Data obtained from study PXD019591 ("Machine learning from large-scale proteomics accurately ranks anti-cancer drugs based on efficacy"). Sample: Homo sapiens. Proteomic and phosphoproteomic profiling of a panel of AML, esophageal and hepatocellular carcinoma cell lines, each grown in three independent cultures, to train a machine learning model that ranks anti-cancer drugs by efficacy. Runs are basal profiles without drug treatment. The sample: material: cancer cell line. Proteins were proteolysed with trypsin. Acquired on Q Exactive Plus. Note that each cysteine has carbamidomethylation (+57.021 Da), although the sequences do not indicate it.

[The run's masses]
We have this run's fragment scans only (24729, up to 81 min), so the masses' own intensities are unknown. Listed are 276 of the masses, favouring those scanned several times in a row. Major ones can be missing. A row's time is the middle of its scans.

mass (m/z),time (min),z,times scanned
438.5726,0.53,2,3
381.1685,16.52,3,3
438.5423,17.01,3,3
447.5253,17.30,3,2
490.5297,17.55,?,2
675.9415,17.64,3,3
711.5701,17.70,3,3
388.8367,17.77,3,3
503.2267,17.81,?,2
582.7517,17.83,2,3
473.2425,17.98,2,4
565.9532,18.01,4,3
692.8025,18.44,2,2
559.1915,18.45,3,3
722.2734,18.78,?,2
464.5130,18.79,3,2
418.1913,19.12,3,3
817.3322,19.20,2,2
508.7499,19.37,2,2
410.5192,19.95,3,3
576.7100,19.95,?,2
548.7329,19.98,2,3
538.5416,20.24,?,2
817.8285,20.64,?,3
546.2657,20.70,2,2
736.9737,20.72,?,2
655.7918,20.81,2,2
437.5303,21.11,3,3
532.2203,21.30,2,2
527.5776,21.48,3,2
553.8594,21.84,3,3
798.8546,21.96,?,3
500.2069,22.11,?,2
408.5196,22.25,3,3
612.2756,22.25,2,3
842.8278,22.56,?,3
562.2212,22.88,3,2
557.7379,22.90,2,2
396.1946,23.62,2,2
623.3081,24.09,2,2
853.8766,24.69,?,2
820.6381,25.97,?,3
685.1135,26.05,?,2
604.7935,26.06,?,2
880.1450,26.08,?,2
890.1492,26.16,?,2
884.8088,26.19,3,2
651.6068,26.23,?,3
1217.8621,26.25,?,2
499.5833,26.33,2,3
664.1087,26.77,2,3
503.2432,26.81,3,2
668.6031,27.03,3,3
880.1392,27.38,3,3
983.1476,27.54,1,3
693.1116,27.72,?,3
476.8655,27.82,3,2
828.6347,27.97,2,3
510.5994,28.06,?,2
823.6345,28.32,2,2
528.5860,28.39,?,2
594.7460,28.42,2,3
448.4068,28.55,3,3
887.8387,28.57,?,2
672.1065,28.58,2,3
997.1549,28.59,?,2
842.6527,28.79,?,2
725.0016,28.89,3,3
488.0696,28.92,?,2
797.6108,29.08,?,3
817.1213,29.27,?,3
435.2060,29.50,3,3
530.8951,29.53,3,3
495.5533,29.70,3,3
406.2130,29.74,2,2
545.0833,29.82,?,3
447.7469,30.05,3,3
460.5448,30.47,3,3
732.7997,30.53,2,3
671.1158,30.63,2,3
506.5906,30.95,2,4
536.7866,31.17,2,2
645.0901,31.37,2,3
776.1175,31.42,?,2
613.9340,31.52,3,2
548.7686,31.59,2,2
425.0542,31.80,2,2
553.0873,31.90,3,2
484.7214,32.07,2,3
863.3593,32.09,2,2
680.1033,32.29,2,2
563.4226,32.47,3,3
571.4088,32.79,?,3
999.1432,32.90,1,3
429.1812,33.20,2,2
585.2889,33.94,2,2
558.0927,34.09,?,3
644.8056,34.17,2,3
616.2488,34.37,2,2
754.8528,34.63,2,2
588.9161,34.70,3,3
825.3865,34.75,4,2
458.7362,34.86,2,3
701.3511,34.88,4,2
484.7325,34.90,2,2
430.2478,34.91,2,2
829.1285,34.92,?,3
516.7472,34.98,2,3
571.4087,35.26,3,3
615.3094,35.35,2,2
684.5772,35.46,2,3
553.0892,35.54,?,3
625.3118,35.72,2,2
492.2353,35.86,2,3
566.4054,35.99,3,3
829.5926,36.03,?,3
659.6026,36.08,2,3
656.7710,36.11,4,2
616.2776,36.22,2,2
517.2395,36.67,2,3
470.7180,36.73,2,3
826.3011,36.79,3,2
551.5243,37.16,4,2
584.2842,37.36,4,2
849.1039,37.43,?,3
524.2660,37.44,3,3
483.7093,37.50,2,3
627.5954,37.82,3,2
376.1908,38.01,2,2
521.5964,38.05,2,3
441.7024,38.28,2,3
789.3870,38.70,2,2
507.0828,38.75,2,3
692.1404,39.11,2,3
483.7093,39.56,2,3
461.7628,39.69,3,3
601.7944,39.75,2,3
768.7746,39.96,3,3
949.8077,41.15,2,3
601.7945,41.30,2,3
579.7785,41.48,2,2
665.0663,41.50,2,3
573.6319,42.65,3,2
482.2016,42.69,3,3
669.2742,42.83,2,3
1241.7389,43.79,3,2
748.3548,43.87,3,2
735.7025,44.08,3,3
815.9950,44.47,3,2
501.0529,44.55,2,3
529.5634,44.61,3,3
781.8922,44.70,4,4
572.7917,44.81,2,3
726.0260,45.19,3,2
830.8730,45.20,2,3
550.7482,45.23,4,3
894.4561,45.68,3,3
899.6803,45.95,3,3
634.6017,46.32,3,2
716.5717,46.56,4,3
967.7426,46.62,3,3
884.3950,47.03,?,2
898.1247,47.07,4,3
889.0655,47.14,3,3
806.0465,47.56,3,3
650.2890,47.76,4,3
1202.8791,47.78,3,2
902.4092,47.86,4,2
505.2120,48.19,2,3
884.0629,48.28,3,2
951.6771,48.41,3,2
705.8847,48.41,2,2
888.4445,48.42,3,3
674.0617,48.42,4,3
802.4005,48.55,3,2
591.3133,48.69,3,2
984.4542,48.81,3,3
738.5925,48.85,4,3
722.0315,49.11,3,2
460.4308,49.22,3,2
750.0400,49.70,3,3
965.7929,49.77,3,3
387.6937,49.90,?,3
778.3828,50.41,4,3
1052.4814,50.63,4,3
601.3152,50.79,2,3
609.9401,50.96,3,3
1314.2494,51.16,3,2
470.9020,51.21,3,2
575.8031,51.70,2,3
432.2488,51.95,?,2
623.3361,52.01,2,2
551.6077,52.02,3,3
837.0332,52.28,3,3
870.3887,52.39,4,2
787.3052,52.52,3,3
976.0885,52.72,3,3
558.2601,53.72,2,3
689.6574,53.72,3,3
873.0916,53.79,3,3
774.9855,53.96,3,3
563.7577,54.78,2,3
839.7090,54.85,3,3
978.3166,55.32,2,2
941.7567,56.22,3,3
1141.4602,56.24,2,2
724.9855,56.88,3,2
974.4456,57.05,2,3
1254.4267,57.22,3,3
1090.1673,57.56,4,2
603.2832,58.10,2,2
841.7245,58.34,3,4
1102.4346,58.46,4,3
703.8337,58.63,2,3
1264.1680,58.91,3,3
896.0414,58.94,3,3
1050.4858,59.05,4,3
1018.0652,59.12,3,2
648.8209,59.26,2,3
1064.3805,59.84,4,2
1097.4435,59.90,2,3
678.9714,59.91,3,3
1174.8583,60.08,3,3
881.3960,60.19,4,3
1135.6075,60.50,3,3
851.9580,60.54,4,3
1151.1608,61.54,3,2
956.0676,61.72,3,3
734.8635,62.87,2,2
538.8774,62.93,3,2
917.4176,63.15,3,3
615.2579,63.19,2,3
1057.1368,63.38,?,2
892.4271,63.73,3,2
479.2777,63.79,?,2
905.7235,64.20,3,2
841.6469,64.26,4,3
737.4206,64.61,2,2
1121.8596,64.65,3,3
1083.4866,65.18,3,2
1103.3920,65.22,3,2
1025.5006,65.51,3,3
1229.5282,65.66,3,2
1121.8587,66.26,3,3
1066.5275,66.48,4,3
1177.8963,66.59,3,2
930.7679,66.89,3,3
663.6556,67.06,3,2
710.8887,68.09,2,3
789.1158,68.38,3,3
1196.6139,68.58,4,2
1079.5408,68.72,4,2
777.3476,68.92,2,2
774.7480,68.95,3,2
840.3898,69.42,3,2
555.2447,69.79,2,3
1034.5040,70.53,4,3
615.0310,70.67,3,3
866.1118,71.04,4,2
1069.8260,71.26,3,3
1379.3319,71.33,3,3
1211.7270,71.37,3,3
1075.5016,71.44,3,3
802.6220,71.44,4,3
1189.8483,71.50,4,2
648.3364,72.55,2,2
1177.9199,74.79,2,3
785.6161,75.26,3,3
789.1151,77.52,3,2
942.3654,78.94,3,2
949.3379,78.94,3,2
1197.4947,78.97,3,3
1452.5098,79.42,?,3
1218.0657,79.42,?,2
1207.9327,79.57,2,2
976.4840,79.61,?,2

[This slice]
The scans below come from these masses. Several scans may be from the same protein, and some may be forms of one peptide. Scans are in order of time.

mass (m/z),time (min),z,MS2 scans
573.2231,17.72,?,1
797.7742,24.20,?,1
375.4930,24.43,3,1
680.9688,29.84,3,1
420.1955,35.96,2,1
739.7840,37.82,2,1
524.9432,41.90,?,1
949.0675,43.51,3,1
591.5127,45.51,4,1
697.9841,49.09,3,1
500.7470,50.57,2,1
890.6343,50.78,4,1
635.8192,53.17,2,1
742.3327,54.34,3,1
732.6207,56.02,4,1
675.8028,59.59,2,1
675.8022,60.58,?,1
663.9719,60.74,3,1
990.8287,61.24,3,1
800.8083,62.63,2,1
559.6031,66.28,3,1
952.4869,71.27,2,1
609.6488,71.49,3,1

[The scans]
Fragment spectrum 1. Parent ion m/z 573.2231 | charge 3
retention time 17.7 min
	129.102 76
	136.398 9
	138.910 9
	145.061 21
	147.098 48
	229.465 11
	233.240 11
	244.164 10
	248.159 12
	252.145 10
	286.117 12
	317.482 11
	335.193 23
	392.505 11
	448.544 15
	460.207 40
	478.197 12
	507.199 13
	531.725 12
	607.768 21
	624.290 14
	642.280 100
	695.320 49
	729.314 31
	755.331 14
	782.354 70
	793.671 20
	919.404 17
What each peak is: 248.16: y2; 335.19: y3; 624.29: y6; 695.32: y7; 782.35: y8; 919.40: y9; 460.21: y9²⁺; 145.06: b2; 129.10: y1-H2O; 607.77: y12-H3PO4²⁺
Interpretation: GSSSSS(ph)PEHSASSDSTK
Estimated confidence: 95%
From: Ubiquitin carboxyl-terminal hydrolase 36 (USP36, Q9P275)

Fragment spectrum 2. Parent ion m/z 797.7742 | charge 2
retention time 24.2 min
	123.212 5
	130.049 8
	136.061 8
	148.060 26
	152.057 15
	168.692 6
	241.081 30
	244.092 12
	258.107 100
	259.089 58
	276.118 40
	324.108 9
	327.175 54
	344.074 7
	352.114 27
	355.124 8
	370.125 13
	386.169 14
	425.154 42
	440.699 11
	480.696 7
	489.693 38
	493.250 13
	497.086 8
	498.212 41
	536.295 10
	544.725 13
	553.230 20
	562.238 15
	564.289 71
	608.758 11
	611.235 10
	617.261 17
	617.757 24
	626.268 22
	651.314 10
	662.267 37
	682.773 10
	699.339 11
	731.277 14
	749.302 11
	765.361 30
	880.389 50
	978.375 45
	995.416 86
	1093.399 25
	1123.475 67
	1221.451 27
What each peak is: 148.06: y1; 276.12: y2; 324.11: b2; 425.15: b3; 130.05: y1-H2O; 258.11: y2-H2O; 259.09: y2-NH3; 386.17: y3-H2O; 327.18: b3-H3PO4; 662.27: b6-H3PO4; 749.30: b7-H3PO4; 978.38: b9-H3PO4; 489.69: b9-H3PO4²⁺; 1093.40: b10-H3PO4; 1221.45: b11-H3PO4; 611.24: b11-H3PO4²⁺; 244.09: internal DQ
Interpretation: S(ph)RTPS(ph)ASNDDQQE
Estimated confidence: 50%
Also possible: SRT(ph)PS(ph)ASNDDQQE 40%; SRT(ph)PSAS(ph)NDDQQE 5%
These differ only in where the modification sits.
From: Small glutamine-rich tetratricopeptide repeat-containing protein alpha (SGTA, O43765)

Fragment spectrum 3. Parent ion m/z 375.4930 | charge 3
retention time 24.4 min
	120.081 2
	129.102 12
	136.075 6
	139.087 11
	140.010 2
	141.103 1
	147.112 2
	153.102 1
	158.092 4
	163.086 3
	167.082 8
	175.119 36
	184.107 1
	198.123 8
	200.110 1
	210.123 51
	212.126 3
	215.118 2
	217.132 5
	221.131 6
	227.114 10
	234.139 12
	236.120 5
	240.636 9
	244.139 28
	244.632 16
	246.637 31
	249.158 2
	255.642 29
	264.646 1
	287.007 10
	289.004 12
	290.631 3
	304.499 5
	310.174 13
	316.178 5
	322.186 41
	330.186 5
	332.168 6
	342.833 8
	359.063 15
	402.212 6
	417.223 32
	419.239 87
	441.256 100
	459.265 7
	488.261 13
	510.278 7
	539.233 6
What each peak is: 175.12: y1; 322.19: y2; 419.24: y3; 210.12: y3²⁺; 244.14: b2; 539.23: b4; 158.09: y1-NH3; 402.21: y3-NH3; 488.26: y4-H3PO4; 244.63: y4-H3PO4²⁺; 227.11: b2-NH3; 441.26: b4-H3PO4; 221.13: b4-H3PO4²⁺; 342.83: p-H3PO4³⁺; 120.08: immonium F
Interpretation: SRS(ph)KS(ph)PFR
Estimated confidence: 98%
From: RNA-binding protein 39 (RBM39, Q14498)

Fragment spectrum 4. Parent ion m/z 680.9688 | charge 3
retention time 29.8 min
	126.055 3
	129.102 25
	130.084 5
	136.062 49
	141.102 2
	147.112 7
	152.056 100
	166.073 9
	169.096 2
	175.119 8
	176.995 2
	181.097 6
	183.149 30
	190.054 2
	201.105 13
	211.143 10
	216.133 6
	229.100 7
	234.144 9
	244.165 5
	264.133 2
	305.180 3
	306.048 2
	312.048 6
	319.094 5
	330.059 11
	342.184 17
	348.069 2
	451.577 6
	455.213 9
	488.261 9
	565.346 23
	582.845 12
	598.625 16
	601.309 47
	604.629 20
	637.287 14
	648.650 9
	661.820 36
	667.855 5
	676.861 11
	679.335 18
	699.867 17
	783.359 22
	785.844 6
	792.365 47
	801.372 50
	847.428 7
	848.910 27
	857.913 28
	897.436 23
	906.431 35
What each peak is: 147.11: y1; 234.14: y2; 305.18: y3; 847.43: y8; 488.26: y9²⁺; 601.31: y11²⁺; 785.84: y14²⁺; 637.29: y17³⁺; 229.10: b2; 342.18: b3; 129.10: y1-H2O; 130.08: y1-NH3; 216.13: y2-H2O; 679.34: y13-H3PO4²⁺; 801.37: y15-H3PO4²⁺; 857.91: y16-H3PO4²⁺; 906.43: y17-H3PO4²⁺; 201.11: a2; 455.21: internal PIED
Interpretation: MPIEDSS(ph)PEKGREEAASK
Estimated confidence: 70%
Also possible: MPIEDS(ph)SPEKGREEAASK 30%
These differ only in where the modification sits.
From: Nuclear receptor corepressor 1 (NCOR1, O75376)

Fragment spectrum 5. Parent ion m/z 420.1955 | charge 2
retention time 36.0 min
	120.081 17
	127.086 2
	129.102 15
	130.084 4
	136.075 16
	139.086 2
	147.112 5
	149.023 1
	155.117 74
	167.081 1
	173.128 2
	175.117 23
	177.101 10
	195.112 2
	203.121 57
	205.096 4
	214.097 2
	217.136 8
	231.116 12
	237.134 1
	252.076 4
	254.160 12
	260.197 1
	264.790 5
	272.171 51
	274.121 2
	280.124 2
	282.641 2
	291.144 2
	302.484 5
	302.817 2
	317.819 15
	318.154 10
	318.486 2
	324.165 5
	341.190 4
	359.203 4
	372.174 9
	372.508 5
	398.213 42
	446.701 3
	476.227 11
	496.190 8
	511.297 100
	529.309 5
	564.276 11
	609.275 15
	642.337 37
What each peak is: 175.12: y1; 272.17: y2; 496.19: y4; 609.28: y5; 231.12: b2; 254.16: y2-H2O; 341.19: y3-H3PO4; 398.21: y4-H3PO4; 511.30: y5-H3PO4; 642.34: y6-H3PO4; 203.12: a2
Interpretation: VMIGS(ph)PR
Estimated confidence: 99%
From: Zinc finger and BTB domain-containing protein 5 (ZBTB5, O15062)

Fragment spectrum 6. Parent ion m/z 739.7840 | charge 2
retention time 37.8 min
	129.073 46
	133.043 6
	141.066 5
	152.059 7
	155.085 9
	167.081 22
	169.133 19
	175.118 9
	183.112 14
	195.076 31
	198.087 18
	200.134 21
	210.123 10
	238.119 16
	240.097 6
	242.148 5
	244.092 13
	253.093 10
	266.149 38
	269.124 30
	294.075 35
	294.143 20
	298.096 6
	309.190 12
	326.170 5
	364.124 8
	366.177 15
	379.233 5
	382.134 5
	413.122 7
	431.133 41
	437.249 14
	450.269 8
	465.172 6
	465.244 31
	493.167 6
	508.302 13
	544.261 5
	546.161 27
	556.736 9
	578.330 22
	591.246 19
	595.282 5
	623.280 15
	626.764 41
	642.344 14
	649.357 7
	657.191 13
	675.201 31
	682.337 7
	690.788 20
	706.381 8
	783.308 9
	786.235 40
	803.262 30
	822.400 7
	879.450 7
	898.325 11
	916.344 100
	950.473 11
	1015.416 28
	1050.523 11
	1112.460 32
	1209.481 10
What each peak is: 294.08: y2; 431.13: y3; 546.16: y4; 675.20: y5; 803.26: y6; 916.34: y7; 1015.42: y8; 1112.46: y9; 556.74: y9²⁺; 413.12: y3-H2O; 657.19: y5-H2O; 786.24: y6-NH3; 898.33: y7-H2O; 591.25: y10-H3PO4²⁺; 626.76: y11-H3PO4²⁺; 269.12: b4-H3PO4; 366.18: b5-H3PO4; 465.24: b6-H3PO4; 578.33: b7-H3PO4; 706.38: b8-H3PO4; 544.26: b11-H3PO4²⁺; 690.79: p-H3PO4²⁺; 242.15: internal LQ; 253.09: internal DH; 298.10: internal HC; 364.12: internal S(ph)PV; 382.13: internal EDH; 682.34: internal PVLQED; 133.04: immonium C(cam)
Interpretation: GAAS(ph)PVLQEDHCD
Estimated confidence: 99%
From: Junction-mediating and -regulatory protein (JMY, Q8N9B5)

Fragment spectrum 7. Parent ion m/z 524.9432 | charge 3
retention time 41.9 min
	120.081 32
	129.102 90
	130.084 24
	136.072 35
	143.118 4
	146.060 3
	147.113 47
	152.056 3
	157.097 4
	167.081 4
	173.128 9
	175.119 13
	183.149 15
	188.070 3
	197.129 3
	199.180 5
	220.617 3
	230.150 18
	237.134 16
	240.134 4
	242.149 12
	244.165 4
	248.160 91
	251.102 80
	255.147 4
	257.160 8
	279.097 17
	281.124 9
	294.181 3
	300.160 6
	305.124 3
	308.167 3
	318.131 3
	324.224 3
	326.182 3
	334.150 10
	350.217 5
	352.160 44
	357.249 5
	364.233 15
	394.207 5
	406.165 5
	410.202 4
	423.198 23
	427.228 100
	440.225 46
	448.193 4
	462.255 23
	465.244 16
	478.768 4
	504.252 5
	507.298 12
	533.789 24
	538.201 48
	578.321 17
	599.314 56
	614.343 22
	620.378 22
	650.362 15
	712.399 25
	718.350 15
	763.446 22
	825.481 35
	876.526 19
What each peak is: 147.11: y1; 248.16: y2; 462.26: y4; 599.31: y5; 300.16: y5²⁺; 712.40: y6; 825.48: y7; 257.16: b2; 538.20: b4; 318.13: b5²⁺; 129.10: y1-H2O; 130.08: y1-NH3; 230.15: y2-H2O; 240.13: b2-NH3; 120.08: b2-H2O²⁺; 326.18: b3-H3PO4; 440.23: b4-H3PO4; 220.62: b4-H3PO4²⁺; 650.36: b6-H3PO4; 763.45: b7-H3PO4; 876.53: b8-H3PO4; 507.30: b9-H3PO4²⁺; 614.34: b11-H3PO4²⁺; 237.13: internal HV; 350.22: internal IHV; 352.16: internal HVD; 364.23: internal LIH; 465.24: internal IHVD
Interpretation: KQS(ph)NPLLIHVDTK
Estimated confidence: 99%
From: Prolyl endopeptidase (PREP, P48147)

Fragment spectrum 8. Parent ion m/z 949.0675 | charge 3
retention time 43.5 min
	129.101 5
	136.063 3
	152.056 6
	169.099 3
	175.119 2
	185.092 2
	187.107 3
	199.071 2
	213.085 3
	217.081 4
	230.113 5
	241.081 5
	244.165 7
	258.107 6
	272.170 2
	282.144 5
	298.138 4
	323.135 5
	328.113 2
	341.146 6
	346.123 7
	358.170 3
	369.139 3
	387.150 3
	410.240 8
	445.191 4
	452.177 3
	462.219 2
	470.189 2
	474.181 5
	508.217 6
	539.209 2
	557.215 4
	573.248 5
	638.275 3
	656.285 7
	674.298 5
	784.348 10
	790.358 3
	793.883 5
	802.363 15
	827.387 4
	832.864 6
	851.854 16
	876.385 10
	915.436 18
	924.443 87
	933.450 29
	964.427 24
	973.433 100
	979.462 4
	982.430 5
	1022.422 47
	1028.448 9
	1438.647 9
What each peak is: 244.17: y2; 508.22: y4; 1022.42: y20²⁺; 187.11: b2; 445.19: b4; 573.25: b5; 674.30: b6; 802.36: b7; 129.10: y1-H2O; 410.24: y4-H3PO4; 790.36: y7-H3PO4; 832.86: y17-H3PO4²⁺; 876.39: y18-H3PO4²⁺; 973.43: y20-H3PO4²⁺; 169.10: b2-H2O; 298.14: b3-H2O; 656.29: b6-H2O; 784.35: b7-H2O; 185.09: internal PS; 199.07: internal SE-H2O; 217.08: internal SE; 230.11: internal QT; 258.11: internal EQ; 282.14: internal PPS; 328.11: internal SEE-H2O; 346.12: internal SEE; 358.17: internal QTQ; 369.14: internal EEQ-H2O; 387.15: internal EEQ; 474.18: internal SEEQ
Interpretation: VSEEQTQPPSPAGAGMSTAMGRS(ph)PS(ph)PK
Estimated confidence: 50%
Also possible: VSEEQTQPPS(ph)PAGAGMSTAMGRSPS(ph)PK 30%; something else 20%
These differ only in where the modification sits.
From: Gamma-interferon-inducible protein 16 (IFI16, Q16666), if the peptide is right

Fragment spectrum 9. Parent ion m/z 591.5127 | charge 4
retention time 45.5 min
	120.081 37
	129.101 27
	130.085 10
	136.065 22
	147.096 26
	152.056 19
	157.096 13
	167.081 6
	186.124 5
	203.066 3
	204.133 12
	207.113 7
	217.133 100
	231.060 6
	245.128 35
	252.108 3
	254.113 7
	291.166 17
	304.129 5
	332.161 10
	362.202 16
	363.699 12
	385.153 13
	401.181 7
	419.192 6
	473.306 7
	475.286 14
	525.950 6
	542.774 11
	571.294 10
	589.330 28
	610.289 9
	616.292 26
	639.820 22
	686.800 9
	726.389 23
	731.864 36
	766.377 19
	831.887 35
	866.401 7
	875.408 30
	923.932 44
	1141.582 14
What each peak is: 204.13: y2; 291.17: y3; 362.20: y4; 475.29: y5; 589.33: y6; 726.39: y7; 363.70: y7²⁺; 542.77: y10²⁺; 1141.58: y11; 571.29: y11²⁺; 639.82: y12²⁺; 731.86: y14²⁺; 245.13: b2; 332.16: b3; 419.19: b4; 129.10: y1-H2O; 130.09: y1-NH3; 186.12: y2-H2O; 766.38: y15-H3PO4²⁺; 831.89: y16-H3PO4²⁺; 875.41: y17-H3PO4²⁺; 923.93: y18-H3PO4²⁺; 401.18: b4-H2O; 217.13: a2; 252.11: internal HN; 120.08: immonium F
Interpretation: PFSSPSMS(ph)PSHGMNIHNLASGK
Estimated confidence: 98%
From: Ran-binding protein 9 (RANBP9, Q96S59)

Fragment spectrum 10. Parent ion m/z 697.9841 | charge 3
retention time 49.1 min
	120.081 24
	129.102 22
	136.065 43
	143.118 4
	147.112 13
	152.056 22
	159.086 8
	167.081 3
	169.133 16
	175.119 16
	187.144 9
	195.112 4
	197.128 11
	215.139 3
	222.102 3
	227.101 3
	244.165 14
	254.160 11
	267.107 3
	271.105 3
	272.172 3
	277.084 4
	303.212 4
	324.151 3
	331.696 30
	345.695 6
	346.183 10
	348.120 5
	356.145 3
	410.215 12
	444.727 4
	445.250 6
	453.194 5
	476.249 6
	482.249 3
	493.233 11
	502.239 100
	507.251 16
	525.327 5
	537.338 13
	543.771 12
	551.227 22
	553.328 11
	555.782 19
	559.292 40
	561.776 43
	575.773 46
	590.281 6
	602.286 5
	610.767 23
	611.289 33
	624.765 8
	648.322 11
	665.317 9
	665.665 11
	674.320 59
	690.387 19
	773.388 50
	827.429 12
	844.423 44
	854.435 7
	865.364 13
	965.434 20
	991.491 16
What each peak is: 175.12: y1; 346.18: y3; 445.25: y4; 559.29: y5; 674.32: y6; 773.39: y7; 844.42: y8; 991.49: y9; 254.16: b2; 553.33: b4; 690.39: b5; 345.70: b5²⁺; 410.22: b6²⁺; 551.23: b8²⁺; 624.77: b9²⁺; 444.73: b7-H3PO4²⁺; 502.24: b8-H3PO4²⁺; 575.77: b9-H3PO4²⁺; 611.29: b10-H3PO4²⁺; 865.36: b14-NH3²⁺; 525.33: a4; 665.32: p-H3PO4³⁺; 267.11: internal HE; 120.08: immonium F
Interpretation: RPLWHES(ph)DFAVDNVGNR
Estimated confidence: 99%
From: G patch domain-containing protein 2 (GPATCH2, Q9NW75)

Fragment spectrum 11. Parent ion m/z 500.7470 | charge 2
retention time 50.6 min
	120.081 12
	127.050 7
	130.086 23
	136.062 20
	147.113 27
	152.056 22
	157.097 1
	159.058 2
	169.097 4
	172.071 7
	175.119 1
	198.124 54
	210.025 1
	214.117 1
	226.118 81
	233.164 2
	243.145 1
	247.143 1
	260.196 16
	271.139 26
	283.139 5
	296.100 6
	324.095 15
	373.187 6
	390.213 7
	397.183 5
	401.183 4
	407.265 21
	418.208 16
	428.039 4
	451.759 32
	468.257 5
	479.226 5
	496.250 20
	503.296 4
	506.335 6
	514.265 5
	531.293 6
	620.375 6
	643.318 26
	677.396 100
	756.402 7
What each peak is: 147.11: y1; 260.20: y2; 407.27: y3; 506.34: y4; 620.38: y5; 677.40: y6; 324.10: b3; 130.09: y1-NH3; 127.05: b2-H3PO4; 226.12: b3-H3PO4; 283.14: b4-H3PO4; 397.18: b5-H3PO4; 496.25: b6-H3PO4; 643.32: b7-H3PO4; 756.40: b8-H3PO4; 296.10: a3; 451.76: p-H3PO4²⁺; 157.10: internal GV; 172.07: internal GN; 214.12: internal NV; 247.14: internal VF; 271.14: internal VGN; 418.21: internal GNVF; 120.08: immonium F
Interpretation: S(ph)GVGNVFIK
Estimated confidence: 99%
From: Polyadenylate-binding protein 4 (PABPC4, Q13310) (or a close relative)

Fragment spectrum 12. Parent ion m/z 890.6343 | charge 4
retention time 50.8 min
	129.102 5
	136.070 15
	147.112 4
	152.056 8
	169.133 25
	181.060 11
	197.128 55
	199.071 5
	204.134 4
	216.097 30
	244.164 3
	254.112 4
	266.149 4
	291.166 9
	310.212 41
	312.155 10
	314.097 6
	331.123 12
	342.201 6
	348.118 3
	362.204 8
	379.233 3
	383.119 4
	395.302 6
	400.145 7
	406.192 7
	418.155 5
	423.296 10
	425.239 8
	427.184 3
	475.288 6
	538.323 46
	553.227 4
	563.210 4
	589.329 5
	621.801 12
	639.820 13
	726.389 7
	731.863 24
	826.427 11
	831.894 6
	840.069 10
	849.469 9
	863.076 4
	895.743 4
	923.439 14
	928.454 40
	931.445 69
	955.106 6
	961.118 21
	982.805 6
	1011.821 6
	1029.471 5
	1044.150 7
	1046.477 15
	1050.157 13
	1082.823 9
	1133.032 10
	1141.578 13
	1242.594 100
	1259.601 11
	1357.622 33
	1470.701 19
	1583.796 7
Relative to scan 9, the neutral mass is about 1196.49 Da heavier. Shared peaks include scan 9's y3, y4, y5, y6, y7, y11, y12²⁺ and y14²⁺.
What each peak is: 147.11: y1; 204.13: y2; 291.17: y3; 362.20: y4; 475.29: y5; 589.33: y6; 726.39: y7; 1141.58: y11; 639.82: y12²⁺; 731.86: y14²⁺; 216.10: b2; 331.12: b3; 418.16: b4; 129.10: y1-H2O; 831.89: y16-H3PO4²⁺; 1133.03: y22-H3PO4²⁺; 1259.60: y24-H3PO4²⁺; 199.07: b2-NH3; 314.10: b3-NH3; 400.15: b4-H2O; 563.21: b5-H2O
Interpretation: SQDSYPVS(ph)PRPFSSPSMS(ph)PSHGMNIHNLASGK
Estimated confidence: 65%
Also possible: SQDSYPVS(ph)PRPFSS(ph)PSMSPSHGMNIHNLASGK 10%; SQDSYPVSPRPFSS(ph)PSMS(ph)PSHGMNIHNLASGK 10%; something else 15%
These differ only in where the modification sits.
From: Ran-binding protein 9 (RANBP9, Q96S59)

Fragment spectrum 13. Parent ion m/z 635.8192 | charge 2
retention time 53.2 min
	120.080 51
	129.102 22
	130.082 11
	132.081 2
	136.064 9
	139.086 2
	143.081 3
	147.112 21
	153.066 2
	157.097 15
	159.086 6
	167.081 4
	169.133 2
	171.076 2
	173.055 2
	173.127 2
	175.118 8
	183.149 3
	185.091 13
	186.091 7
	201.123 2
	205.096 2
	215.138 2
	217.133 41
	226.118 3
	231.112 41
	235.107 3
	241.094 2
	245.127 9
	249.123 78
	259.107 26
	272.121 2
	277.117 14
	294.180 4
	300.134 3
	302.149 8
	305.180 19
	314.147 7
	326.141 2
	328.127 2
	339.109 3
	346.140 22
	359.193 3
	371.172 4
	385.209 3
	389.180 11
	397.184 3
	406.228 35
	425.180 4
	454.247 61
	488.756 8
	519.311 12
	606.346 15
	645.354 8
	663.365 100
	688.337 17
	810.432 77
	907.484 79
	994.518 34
What each peak is: 147.11: y1; 305.18: y3; 406.23: y4; 519.31: y5; 606.35: y6; 663.37: y7; 810.43: y8; 907.48: y9; 454.25: y9²⁺; 994.52: y10; 277.12: b2; 129.10: y1-H2O; 201.12: y2-NH3; 645.35: y7-H2O; 488.76: y10-H2O²⁺; 259.11: b2-H2O; 346.14: b3-H2O; 249.12: a2; 157.10: internal SP-CO; 167.08: internal SP-H2O; 185.09: internal SP; 205.10: internal FG; 215.14: internal IT; 217.13: internal PF-CO; 235.11: internal FS; 245.13: internal PF; 302.15: internal PFG; 359.19: internal GSIT; 389.18: internal SPFG; 120.08: immonium F
Interpretation: EFSPFGSITSAK
Estimated confidence: 99%
From: Polyadenylate-binding protein 4 (PABPC4, Q13310)

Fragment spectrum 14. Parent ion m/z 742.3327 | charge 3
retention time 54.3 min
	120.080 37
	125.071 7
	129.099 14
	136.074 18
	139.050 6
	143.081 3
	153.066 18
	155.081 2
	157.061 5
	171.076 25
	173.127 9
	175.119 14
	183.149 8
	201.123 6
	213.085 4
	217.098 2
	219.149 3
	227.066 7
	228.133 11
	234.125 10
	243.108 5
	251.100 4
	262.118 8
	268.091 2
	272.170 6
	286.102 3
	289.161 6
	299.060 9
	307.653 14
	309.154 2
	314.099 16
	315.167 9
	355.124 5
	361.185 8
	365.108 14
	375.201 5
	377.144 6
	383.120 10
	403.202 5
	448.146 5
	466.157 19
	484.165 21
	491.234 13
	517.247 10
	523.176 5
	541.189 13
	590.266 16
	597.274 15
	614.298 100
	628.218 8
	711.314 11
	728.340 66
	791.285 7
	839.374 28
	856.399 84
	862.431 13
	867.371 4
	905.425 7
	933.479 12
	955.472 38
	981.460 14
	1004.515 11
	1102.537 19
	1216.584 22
What each peak is: 175.12: y1; 289.16: y2; 403.20: y3; 517.25: y4; 614.30: y5; 307.65: y5²⁺; 728.34: y6; 856.40: y7; 955.47: y8; 1102.54: y9; 1216.58: y10; 227.07: b2; 314.10: b3; 597.27: y5-NH3; 711.31: y6-NH3; 839.37: y7-NH3; 383.12: b4-H2O; 484.17: b5-H2O; 541.19: b6-H2O; 628.22: b7-H2O; 791.29: b8-H2O; 286.10: a3; 173.13: internal SI-CO; 201.12: internal SI; 228.13: internal IN; 234.13: internal NF-CO; 243.11: internal QN; 251.10: internal SY; 262.12: internal NF; 315.17: internal SIN; 361.19: internal NFV; 375.20: internal INF; 120.08: immonium F; 136.07: immonium Y
Interpretation: (pyro)-QDSSTGSYSINFVQNPNNNR
Estimated confidence: 99%
From: Tetratricopeptide repeat protein 1 (TTC1, Q99614)

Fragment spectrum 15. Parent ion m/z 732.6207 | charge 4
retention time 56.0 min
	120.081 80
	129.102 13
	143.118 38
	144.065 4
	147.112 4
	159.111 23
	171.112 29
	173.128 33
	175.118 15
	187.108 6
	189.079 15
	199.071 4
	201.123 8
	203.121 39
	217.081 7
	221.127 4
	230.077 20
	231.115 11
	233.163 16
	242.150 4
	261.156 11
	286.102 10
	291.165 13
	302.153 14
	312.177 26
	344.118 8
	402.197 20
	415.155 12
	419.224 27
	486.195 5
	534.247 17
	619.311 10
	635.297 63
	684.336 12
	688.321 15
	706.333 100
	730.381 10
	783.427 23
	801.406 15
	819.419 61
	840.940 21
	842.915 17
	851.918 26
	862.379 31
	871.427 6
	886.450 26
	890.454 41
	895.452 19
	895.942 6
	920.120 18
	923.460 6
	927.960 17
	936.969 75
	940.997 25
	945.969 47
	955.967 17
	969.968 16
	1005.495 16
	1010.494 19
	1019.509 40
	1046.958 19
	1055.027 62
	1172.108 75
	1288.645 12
What each peak is: 147.11: y1; 291.17: y3; 419.22: y4; 534.25: y5; 635.30: y6; 706.33: y7; 819.42: y8; 890.45: y9; 1172.11: y22²⁺; 171.11: b2; 1288.65: b12; 895.45: b17²⁺; 945.97: b18²⁺; 1019.51: b19²⁺; 1055.03: b20²⁺; 129.10: y1-H2O; 402.20: y4-NH3; 688.32: y7-H2O; 801.41: y8-H2O; 684.34: b13-H2O²⁺; 886.45: b17-H2O²⁺; 936.97: b18-H2O²⁺; 1010.49: b19-H2O²⁺; 143.12: a2; 173.13: internal LS-CO; 199.07: internal TD-H2O; 201.12: internal LS; 217.08: internal TD; 230.08: internal ND; 344.12: internal NDN; 415.16: internal ANDN; 120.08: immonium F
Interpretation: VANDNAPEHALRPGFLSTFALATDQGSK
Estimated confidence: 90%
From: Ragulator complex protein LAMTOR3 (LAMTOR3, Q9UHA4)

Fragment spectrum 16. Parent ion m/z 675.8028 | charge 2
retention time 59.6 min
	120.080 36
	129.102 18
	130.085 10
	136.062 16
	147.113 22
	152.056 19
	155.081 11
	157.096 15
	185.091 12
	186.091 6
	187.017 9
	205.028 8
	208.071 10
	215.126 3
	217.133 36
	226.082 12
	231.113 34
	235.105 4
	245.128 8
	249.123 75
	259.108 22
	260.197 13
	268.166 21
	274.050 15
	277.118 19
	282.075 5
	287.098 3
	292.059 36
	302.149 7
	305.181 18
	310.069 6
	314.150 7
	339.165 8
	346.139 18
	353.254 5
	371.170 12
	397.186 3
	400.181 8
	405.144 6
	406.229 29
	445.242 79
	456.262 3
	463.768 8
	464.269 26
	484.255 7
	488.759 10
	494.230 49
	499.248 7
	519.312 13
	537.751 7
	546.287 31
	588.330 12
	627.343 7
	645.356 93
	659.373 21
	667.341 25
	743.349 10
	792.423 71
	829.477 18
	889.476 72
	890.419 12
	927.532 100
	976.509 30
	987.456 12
Compared with scan 13, this peptide measures about 79.97 Da heavier. Recurring here: scan 13's b2, y1, y3, y4 and y5. Moved by the same mass, divided by the ion's charge: that scan's y9 to 987.46, y9²⁺ to 494.23.
What each peak is: 147.11: y1; 305.18: y3; 406.23: y4; 519.31: y5; 987.46: y9; 494.23: y9²⁺; 537.75: y10²⁺; 277.12: b2; 129.10: y1-H2O; 130.09: y1-NH3; 588.33: y6-H3PO4; 645.36: y7-H3PO4; 792.42: y8-H3PO4; 889.48: y9-H3PO4; 445.24: y9-H3PO4²⁺; 976.51: y10-H3PO4; 488.76: y10-H3PO4²⁺; 259.11: b2-H2O; 346.14: b3-H2O; 249.12: a2; 157.10: internal SP-CO; 185.09: internal SP; 217.13: internal PF-CO; 245.13: internal PF; 302.15: internal PFG; 120.08: immonium F
Interpretation: EFSPFGS(ph)ITSAK
Estimated confidence: 99%
From: Polyadenylate-binding protein 4 (PABPC4, Q13310)

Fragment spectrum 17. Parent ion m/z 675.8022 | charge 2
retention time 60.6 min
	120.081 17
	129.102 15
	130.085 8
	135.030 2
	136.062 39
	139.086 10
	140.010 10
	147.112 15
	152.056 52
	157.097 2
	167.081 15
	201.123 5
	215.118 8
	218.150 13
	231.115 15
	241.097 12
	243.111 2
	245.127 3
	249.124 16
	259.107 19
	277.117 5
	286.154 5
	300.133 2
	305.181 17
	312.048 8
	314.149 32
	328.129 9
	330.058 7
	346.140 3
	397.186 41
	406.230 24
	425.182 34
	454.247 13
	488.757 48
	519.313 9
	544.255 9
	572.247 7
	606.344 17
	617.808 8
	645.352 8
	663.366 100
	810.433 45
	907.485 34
The same precursor as scan 16. A modification may sit on another residue here, which would move the fragments between the two sites. Recurring here: that scan's b2, y1, y3, y4 and y5.
What each peak is: 147.11: y1; 218.15: y2; 305.18: y3; 406.23: y4; 519.31: y5; 606.34: y6; 663.37: y7; 810.43: y8; 907.49: y9; 454.25: y9²⁺; 277.12: b2; 129.10: y1-H2O; 130.09: y1-NH3; 201.12: y2-NH3; 645.35: y7-H2O; 488.76: y10-H3PO4²⁺; 259.11: b2-H2O; 346.14: b3-H3PO4; 249.12: a2; 245.13: internal PF; 120.08: immonium F
Interpretation: EFS(ph)PFGSITSAK
Estimated confidence: 99%
From: Polyadenylate-binding protein 4 (PABPC4, Q13310)

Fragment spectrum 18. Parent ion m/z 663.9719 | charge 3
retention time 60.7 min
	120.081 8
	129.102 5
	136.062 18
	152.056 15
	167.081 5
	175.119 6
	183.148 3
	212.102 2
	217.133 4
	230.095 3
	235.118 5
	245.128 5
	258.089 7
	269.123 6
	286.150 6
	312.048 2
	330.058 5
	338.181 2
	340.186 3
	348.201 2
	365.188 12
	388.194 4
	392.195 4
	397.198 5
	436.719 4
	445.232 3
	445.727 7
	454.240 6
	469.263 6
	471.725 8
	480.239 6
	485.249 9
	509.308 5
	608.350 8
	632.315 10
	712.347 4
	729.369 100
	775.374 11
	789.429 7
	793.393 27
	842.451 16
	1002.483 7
What each peak is: 175.12: y1; 338.18: y2; 485.25: y3; 632.32: y4; 729.37: y5; 365.19: y5²⁺; 842.45: y6; 1002.48: y7; 286.15: b2; 712.35: y5-NH3; 269.12: b2-NH3; 212.10: b4-NH3²⁺; 793.39: b8-H3PO4; 397.20: b8-H3PO4²⁺; 445.73: b9-H3PO4²⁺; 217.13: internal PF-CO; 230.10: internal PC-CO; 245.13: internal PF; 258.09: internal PC; 392.20: internal PFF; 120.08: immonium F
Interpretation: ERPGLGS(ph)NPCIPFFYR
Estimated confidence: 99%
From: Golgin subfamily A member 2 (GOLGA2, Q08379)

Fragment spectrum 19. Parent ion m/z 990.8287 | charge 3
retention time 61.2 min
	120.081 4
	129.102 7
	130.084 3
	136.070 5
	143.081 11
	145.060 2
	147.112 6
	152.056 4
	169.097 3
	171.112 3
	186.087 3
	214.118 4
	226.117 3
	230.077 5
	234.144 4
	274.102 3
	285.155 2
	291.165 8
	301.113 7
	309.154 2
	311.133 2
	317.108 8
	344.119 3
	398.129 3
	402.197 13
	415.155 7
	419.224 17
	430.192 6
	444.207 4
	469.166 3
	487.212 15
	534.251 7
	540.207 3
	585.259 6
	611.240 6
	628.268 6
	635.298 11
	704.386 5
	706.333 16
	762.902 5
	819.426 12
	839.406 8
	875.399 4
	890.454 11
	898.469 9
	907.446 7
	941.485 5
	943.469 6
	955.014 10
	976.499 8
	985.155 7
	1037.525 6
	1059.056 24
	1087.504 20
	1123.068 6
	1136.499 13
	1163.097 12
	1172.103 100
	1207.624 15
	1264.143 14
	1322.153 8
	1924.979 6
Against scan 15, this peptide measures about 43.01 Da heavier. Shared peaks include scan 15's y3, y4, y5, y6, y7, y8, y9 and y22²⁺. Moved by the same mass: scan 15's b2 to 214.12.
What each peak is: 147.11: y1; 234.14: y2; 291.17: y3; 419.22: y4; 534.25: y5; 635.30: y6; 706.33: y7; 819.43: y8; 890.45: y9; 1037.53: y10; 898.47: y17²⁺; 955.01: y18²⁺; 1059.06: y20²⁺; 1172.10: y22²⁺; 1207.62: y23²⁺; 1322.15: y25²⁺; 943.47: y27³⁺; 143.08: b1; 214.12: b2; 628.27: b6; 129.10: y1-H2O; 130.08: y1-NH3; 402.20: y4-NH3; 1163.10: y22-H2O²⁺; 311.13: b3-NH3; 540.21: b5-NH3; 611.24: b6-NH3; 487.21: b9-H2O²⁺; 985.16: p-NH3³⁺; 145.06: internal GS; 169.10: internal AP; 186.09: internal AN; 230.08: internal ND; 301.11: internal AND; 344.12: internal NDN; 415.16: internal ANDN; 704.39: internal PEHALR; 120.08: immonium F
Interpretation: (carb)-VANDNAPEHALRPGFLSTFALATDQGSK
Estimated confidence: 60%
Also possible: something else 40%
From: Ragulator complex protein LAMTOR3 (LAMTOR3, Q9UHA4), if the peptide is right

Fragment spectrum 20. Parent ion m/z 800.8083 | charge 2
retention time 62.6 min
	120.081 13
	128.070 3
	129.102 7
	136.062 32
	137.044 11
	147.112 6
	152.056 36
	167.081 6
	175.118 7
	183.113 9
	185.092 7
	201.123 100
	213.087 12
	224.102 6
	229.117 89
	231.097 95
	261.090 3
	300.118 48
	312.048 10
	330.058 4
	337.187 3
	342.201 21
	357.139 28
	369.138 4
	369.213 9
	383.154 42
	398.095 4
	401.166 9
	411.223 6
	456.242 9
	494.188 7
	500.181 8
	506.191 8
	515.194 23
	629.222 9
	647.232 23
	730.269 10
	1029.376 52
What each peak is: 231.10: y2; 398.10: y3; 229.12: b2; 342.20: b3; 456.24: b4; 213.09: y2-H2O; 300.12: y3-H3PO4; 401.17: y4-H3PO4; 201.12: a2; 261.09: internal ME; 647.23: internal PDSSME
Interpretation: DILNPDSSMETS(ph)PD
Estimated confidence: 90%
From: Gamma-interferon-inducible protein 16 (IFI16, Q16666)

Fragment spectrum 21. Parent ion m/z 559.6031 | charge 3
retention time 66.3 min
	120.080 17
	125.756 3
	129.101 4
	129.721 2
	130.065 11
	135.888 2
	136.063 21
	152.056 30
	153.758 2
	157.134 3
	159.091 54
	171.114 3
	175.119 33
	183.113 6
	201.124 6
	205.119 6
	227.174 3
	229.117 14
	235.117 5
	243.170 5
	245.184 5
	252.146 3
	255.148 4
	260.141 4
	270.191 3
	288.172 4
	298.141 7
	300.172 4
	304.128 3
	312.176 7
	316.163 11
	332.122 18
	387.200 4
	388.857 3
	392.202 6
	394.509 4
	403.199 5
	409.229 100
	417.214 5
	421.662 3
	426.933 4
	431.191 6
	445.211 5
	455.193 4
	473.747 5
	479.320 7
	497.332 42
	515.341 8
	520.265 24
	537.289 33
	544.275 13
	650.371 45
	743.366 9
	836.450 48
What each peak is: 175.12: y1; 312.18: y2; 409.23: y3; 205.12: y3²⁺; 537.29: y4; 650.37: y5; 836.45: y6; 229.12: b2; 392.20: y3-NH3; 520.27: y4-NH3; 298.14: b3-H3PO4; 445.21: b4-H3PO4; 544.28: b5-H3PO4; 743.37: b7-H3PO4; 201.12: a2; 171.11: internal VA; 235.12: internal PH; 300.17: internal WL; 120.08: immonium F; 159.09: immonium W
Interpretation: LDS(ph)FVAQWLQPHR
Estimated confidence: 99%
From: 2'-5'-oligoadenylate synthase-like protein (OASL, Q15646)

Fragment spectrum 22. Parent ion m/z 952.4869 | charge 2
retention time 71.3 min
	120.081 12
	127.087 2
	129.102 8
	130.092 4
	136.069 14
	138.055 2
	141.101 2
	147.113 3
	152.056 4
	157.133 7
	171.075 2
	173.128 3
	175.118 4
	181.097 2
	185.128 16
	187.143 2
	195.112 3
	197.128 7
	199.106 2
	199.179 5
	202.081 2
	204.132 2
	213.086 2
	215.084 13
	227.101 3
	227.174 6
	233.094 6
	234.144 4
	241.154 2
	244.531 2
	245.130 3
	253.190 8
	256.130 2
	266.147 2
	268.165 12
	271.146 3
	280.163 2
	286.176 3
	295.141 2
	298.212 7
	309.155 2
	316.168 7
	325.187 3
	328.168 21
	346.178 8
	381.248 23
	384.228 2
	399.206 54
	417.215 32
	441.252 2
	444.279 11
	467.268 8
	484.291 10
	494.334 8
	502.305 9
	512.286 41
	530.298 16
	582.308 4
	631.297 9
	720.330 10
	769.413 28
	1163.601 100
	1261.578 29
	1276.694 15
What each peak is: none made
Interpretation: none found

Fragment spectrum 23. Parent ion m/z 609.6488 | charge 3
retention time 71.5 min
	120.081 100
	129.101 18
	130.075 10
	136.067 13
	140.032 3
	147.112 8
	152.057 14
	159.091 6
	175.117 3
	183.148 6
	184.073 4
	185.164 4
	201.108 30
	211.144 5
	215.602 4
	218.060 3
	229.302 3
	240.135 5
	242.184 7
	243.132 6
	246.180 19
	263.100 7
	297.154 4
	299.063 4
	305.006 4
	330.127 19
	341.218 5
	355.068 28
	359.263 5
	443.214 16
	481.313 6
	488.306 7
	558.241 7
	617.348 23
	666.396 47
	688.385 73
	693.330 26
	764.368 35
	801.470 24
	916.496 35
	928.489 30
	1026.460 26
What each peak is: 147.11: y1; 246.18: y2; 359.26: y3; 488.31: y4; 617.35: y5; 688.39: y6; 801.47: y7; 916.50: y8; 242.18: b2; 693.33: b6; 764.37: b7; 1026.46: b9; 129.10: y1-H2O; 481.31: b5-H3PO4; 666.40: b7-H3PO4; 928.49: b9-H3PO4; 243.13: internal EL; 263.10: internal FD; 330.13: internal AEE; 443.21: internal IAEE; 120.08: immonium F
Interpretation: KLS(ph)GLNAFDIAEELVK
Estimated confidence: 99%
From: Methyl-CpG-binding domain protein 3 (MBD3, O95983)

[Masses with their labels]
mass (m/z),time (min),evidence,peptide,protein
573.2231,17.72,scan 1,GSSSSS(ph)PEHSASSDSTK,USP36
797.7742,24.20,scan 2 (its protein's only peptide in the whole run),S(ph)RTPS(ph)ASNDDQQE (site uncertain),SGTA (rests on one peptide)
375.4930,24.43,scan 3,SRS(ph)KS(ph)PFR,RBM39
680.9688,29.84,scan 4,MPIEDSS(ph)PEKGREEAASK (site uncertain),NCOR1
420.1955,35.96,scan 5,VMIGS(ph)PR,ZBTB5
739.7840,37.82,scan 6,GAAS(ph)PVLQEDHCD,JMY
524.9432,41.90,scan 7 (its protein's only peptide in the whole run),KQS(ph)NPLLIHVDTK,PREP (rests on one peptide)
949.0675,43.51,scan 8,VSEEQTQPPSPAGAGMSTAMGRS(ph)PS(ph)PK (only a guess),"IFI16, if the peptide is right"
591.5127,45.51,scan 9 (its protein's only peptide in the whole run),PFSSPSMS(ph)PSHGMNIHNLASGK,RANBP9 (rests on one peptide)
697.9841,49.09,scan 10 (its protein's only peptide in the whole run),RPLWHES(ph)DFAVDNVGNR,GPATCH2 (rests on one peptide)
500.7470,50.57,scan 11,S(ph)GVGNVFIK,PABPC4 (or a close relative)
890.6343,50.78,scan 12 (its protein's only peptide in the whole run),SQDSYPVS(ph)PRPFSSPSMS(ph)PSHGMNIHNLASGK (site uncertain),RANBP9 (rests on one peptide)
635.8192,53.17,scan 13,EFSPFGSITSAK,PABPC4
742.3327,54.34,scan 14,(pyro)-QDSSTGSYSINFVQNPNNNR,TTC1
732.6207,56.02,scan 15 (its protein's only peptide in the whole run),VANDNAPEHALRPGFLSTFALATDQGSK,LAMTOR3 (rests on one peptide)
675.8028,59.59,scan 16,EFSPFGS(ph)ITSAK,PABPC4
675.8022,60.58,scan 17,EFS(ph)PFGSITSAK,PABPC4
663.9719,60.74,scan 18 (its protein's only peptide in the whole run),ERPGLGS(ph)NPCIPFFYR,GOLGA2 (rests on one peptide)
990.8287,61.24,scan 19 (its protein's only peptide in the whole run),(carb)-VANDNAPEHALRPGFLSTFALATDQGSK (uncertain),"LAMTOR3, if the peptide is right (rests on one peptide)"
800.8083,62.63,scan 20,DILNPDSSMETS(ph)PD,IFI16
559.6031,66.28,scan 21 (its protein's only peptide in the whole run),LDS(ph)FVAQWLQPHR,OASL (rests on one peptide)
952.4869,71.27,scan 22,unknown,-
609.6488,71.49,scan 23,KLS(ph)GLNAFDIAEELVK,MBD3

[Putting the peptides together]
- Scans 9 and 12: 2 peptides of Ran-binding protein 9 (RANBP9, Q96S59). These scans cover residues 470-501 of its 729 residues.
- Scans 11, 13, 16 and 17: 2 peptides of Polyadenylate-binding protein 4 (PABPC4, Q13310). These scans cover residues 96-104 and 313-324 of its 644 residues. 1 of the peptides could also come from a close relative.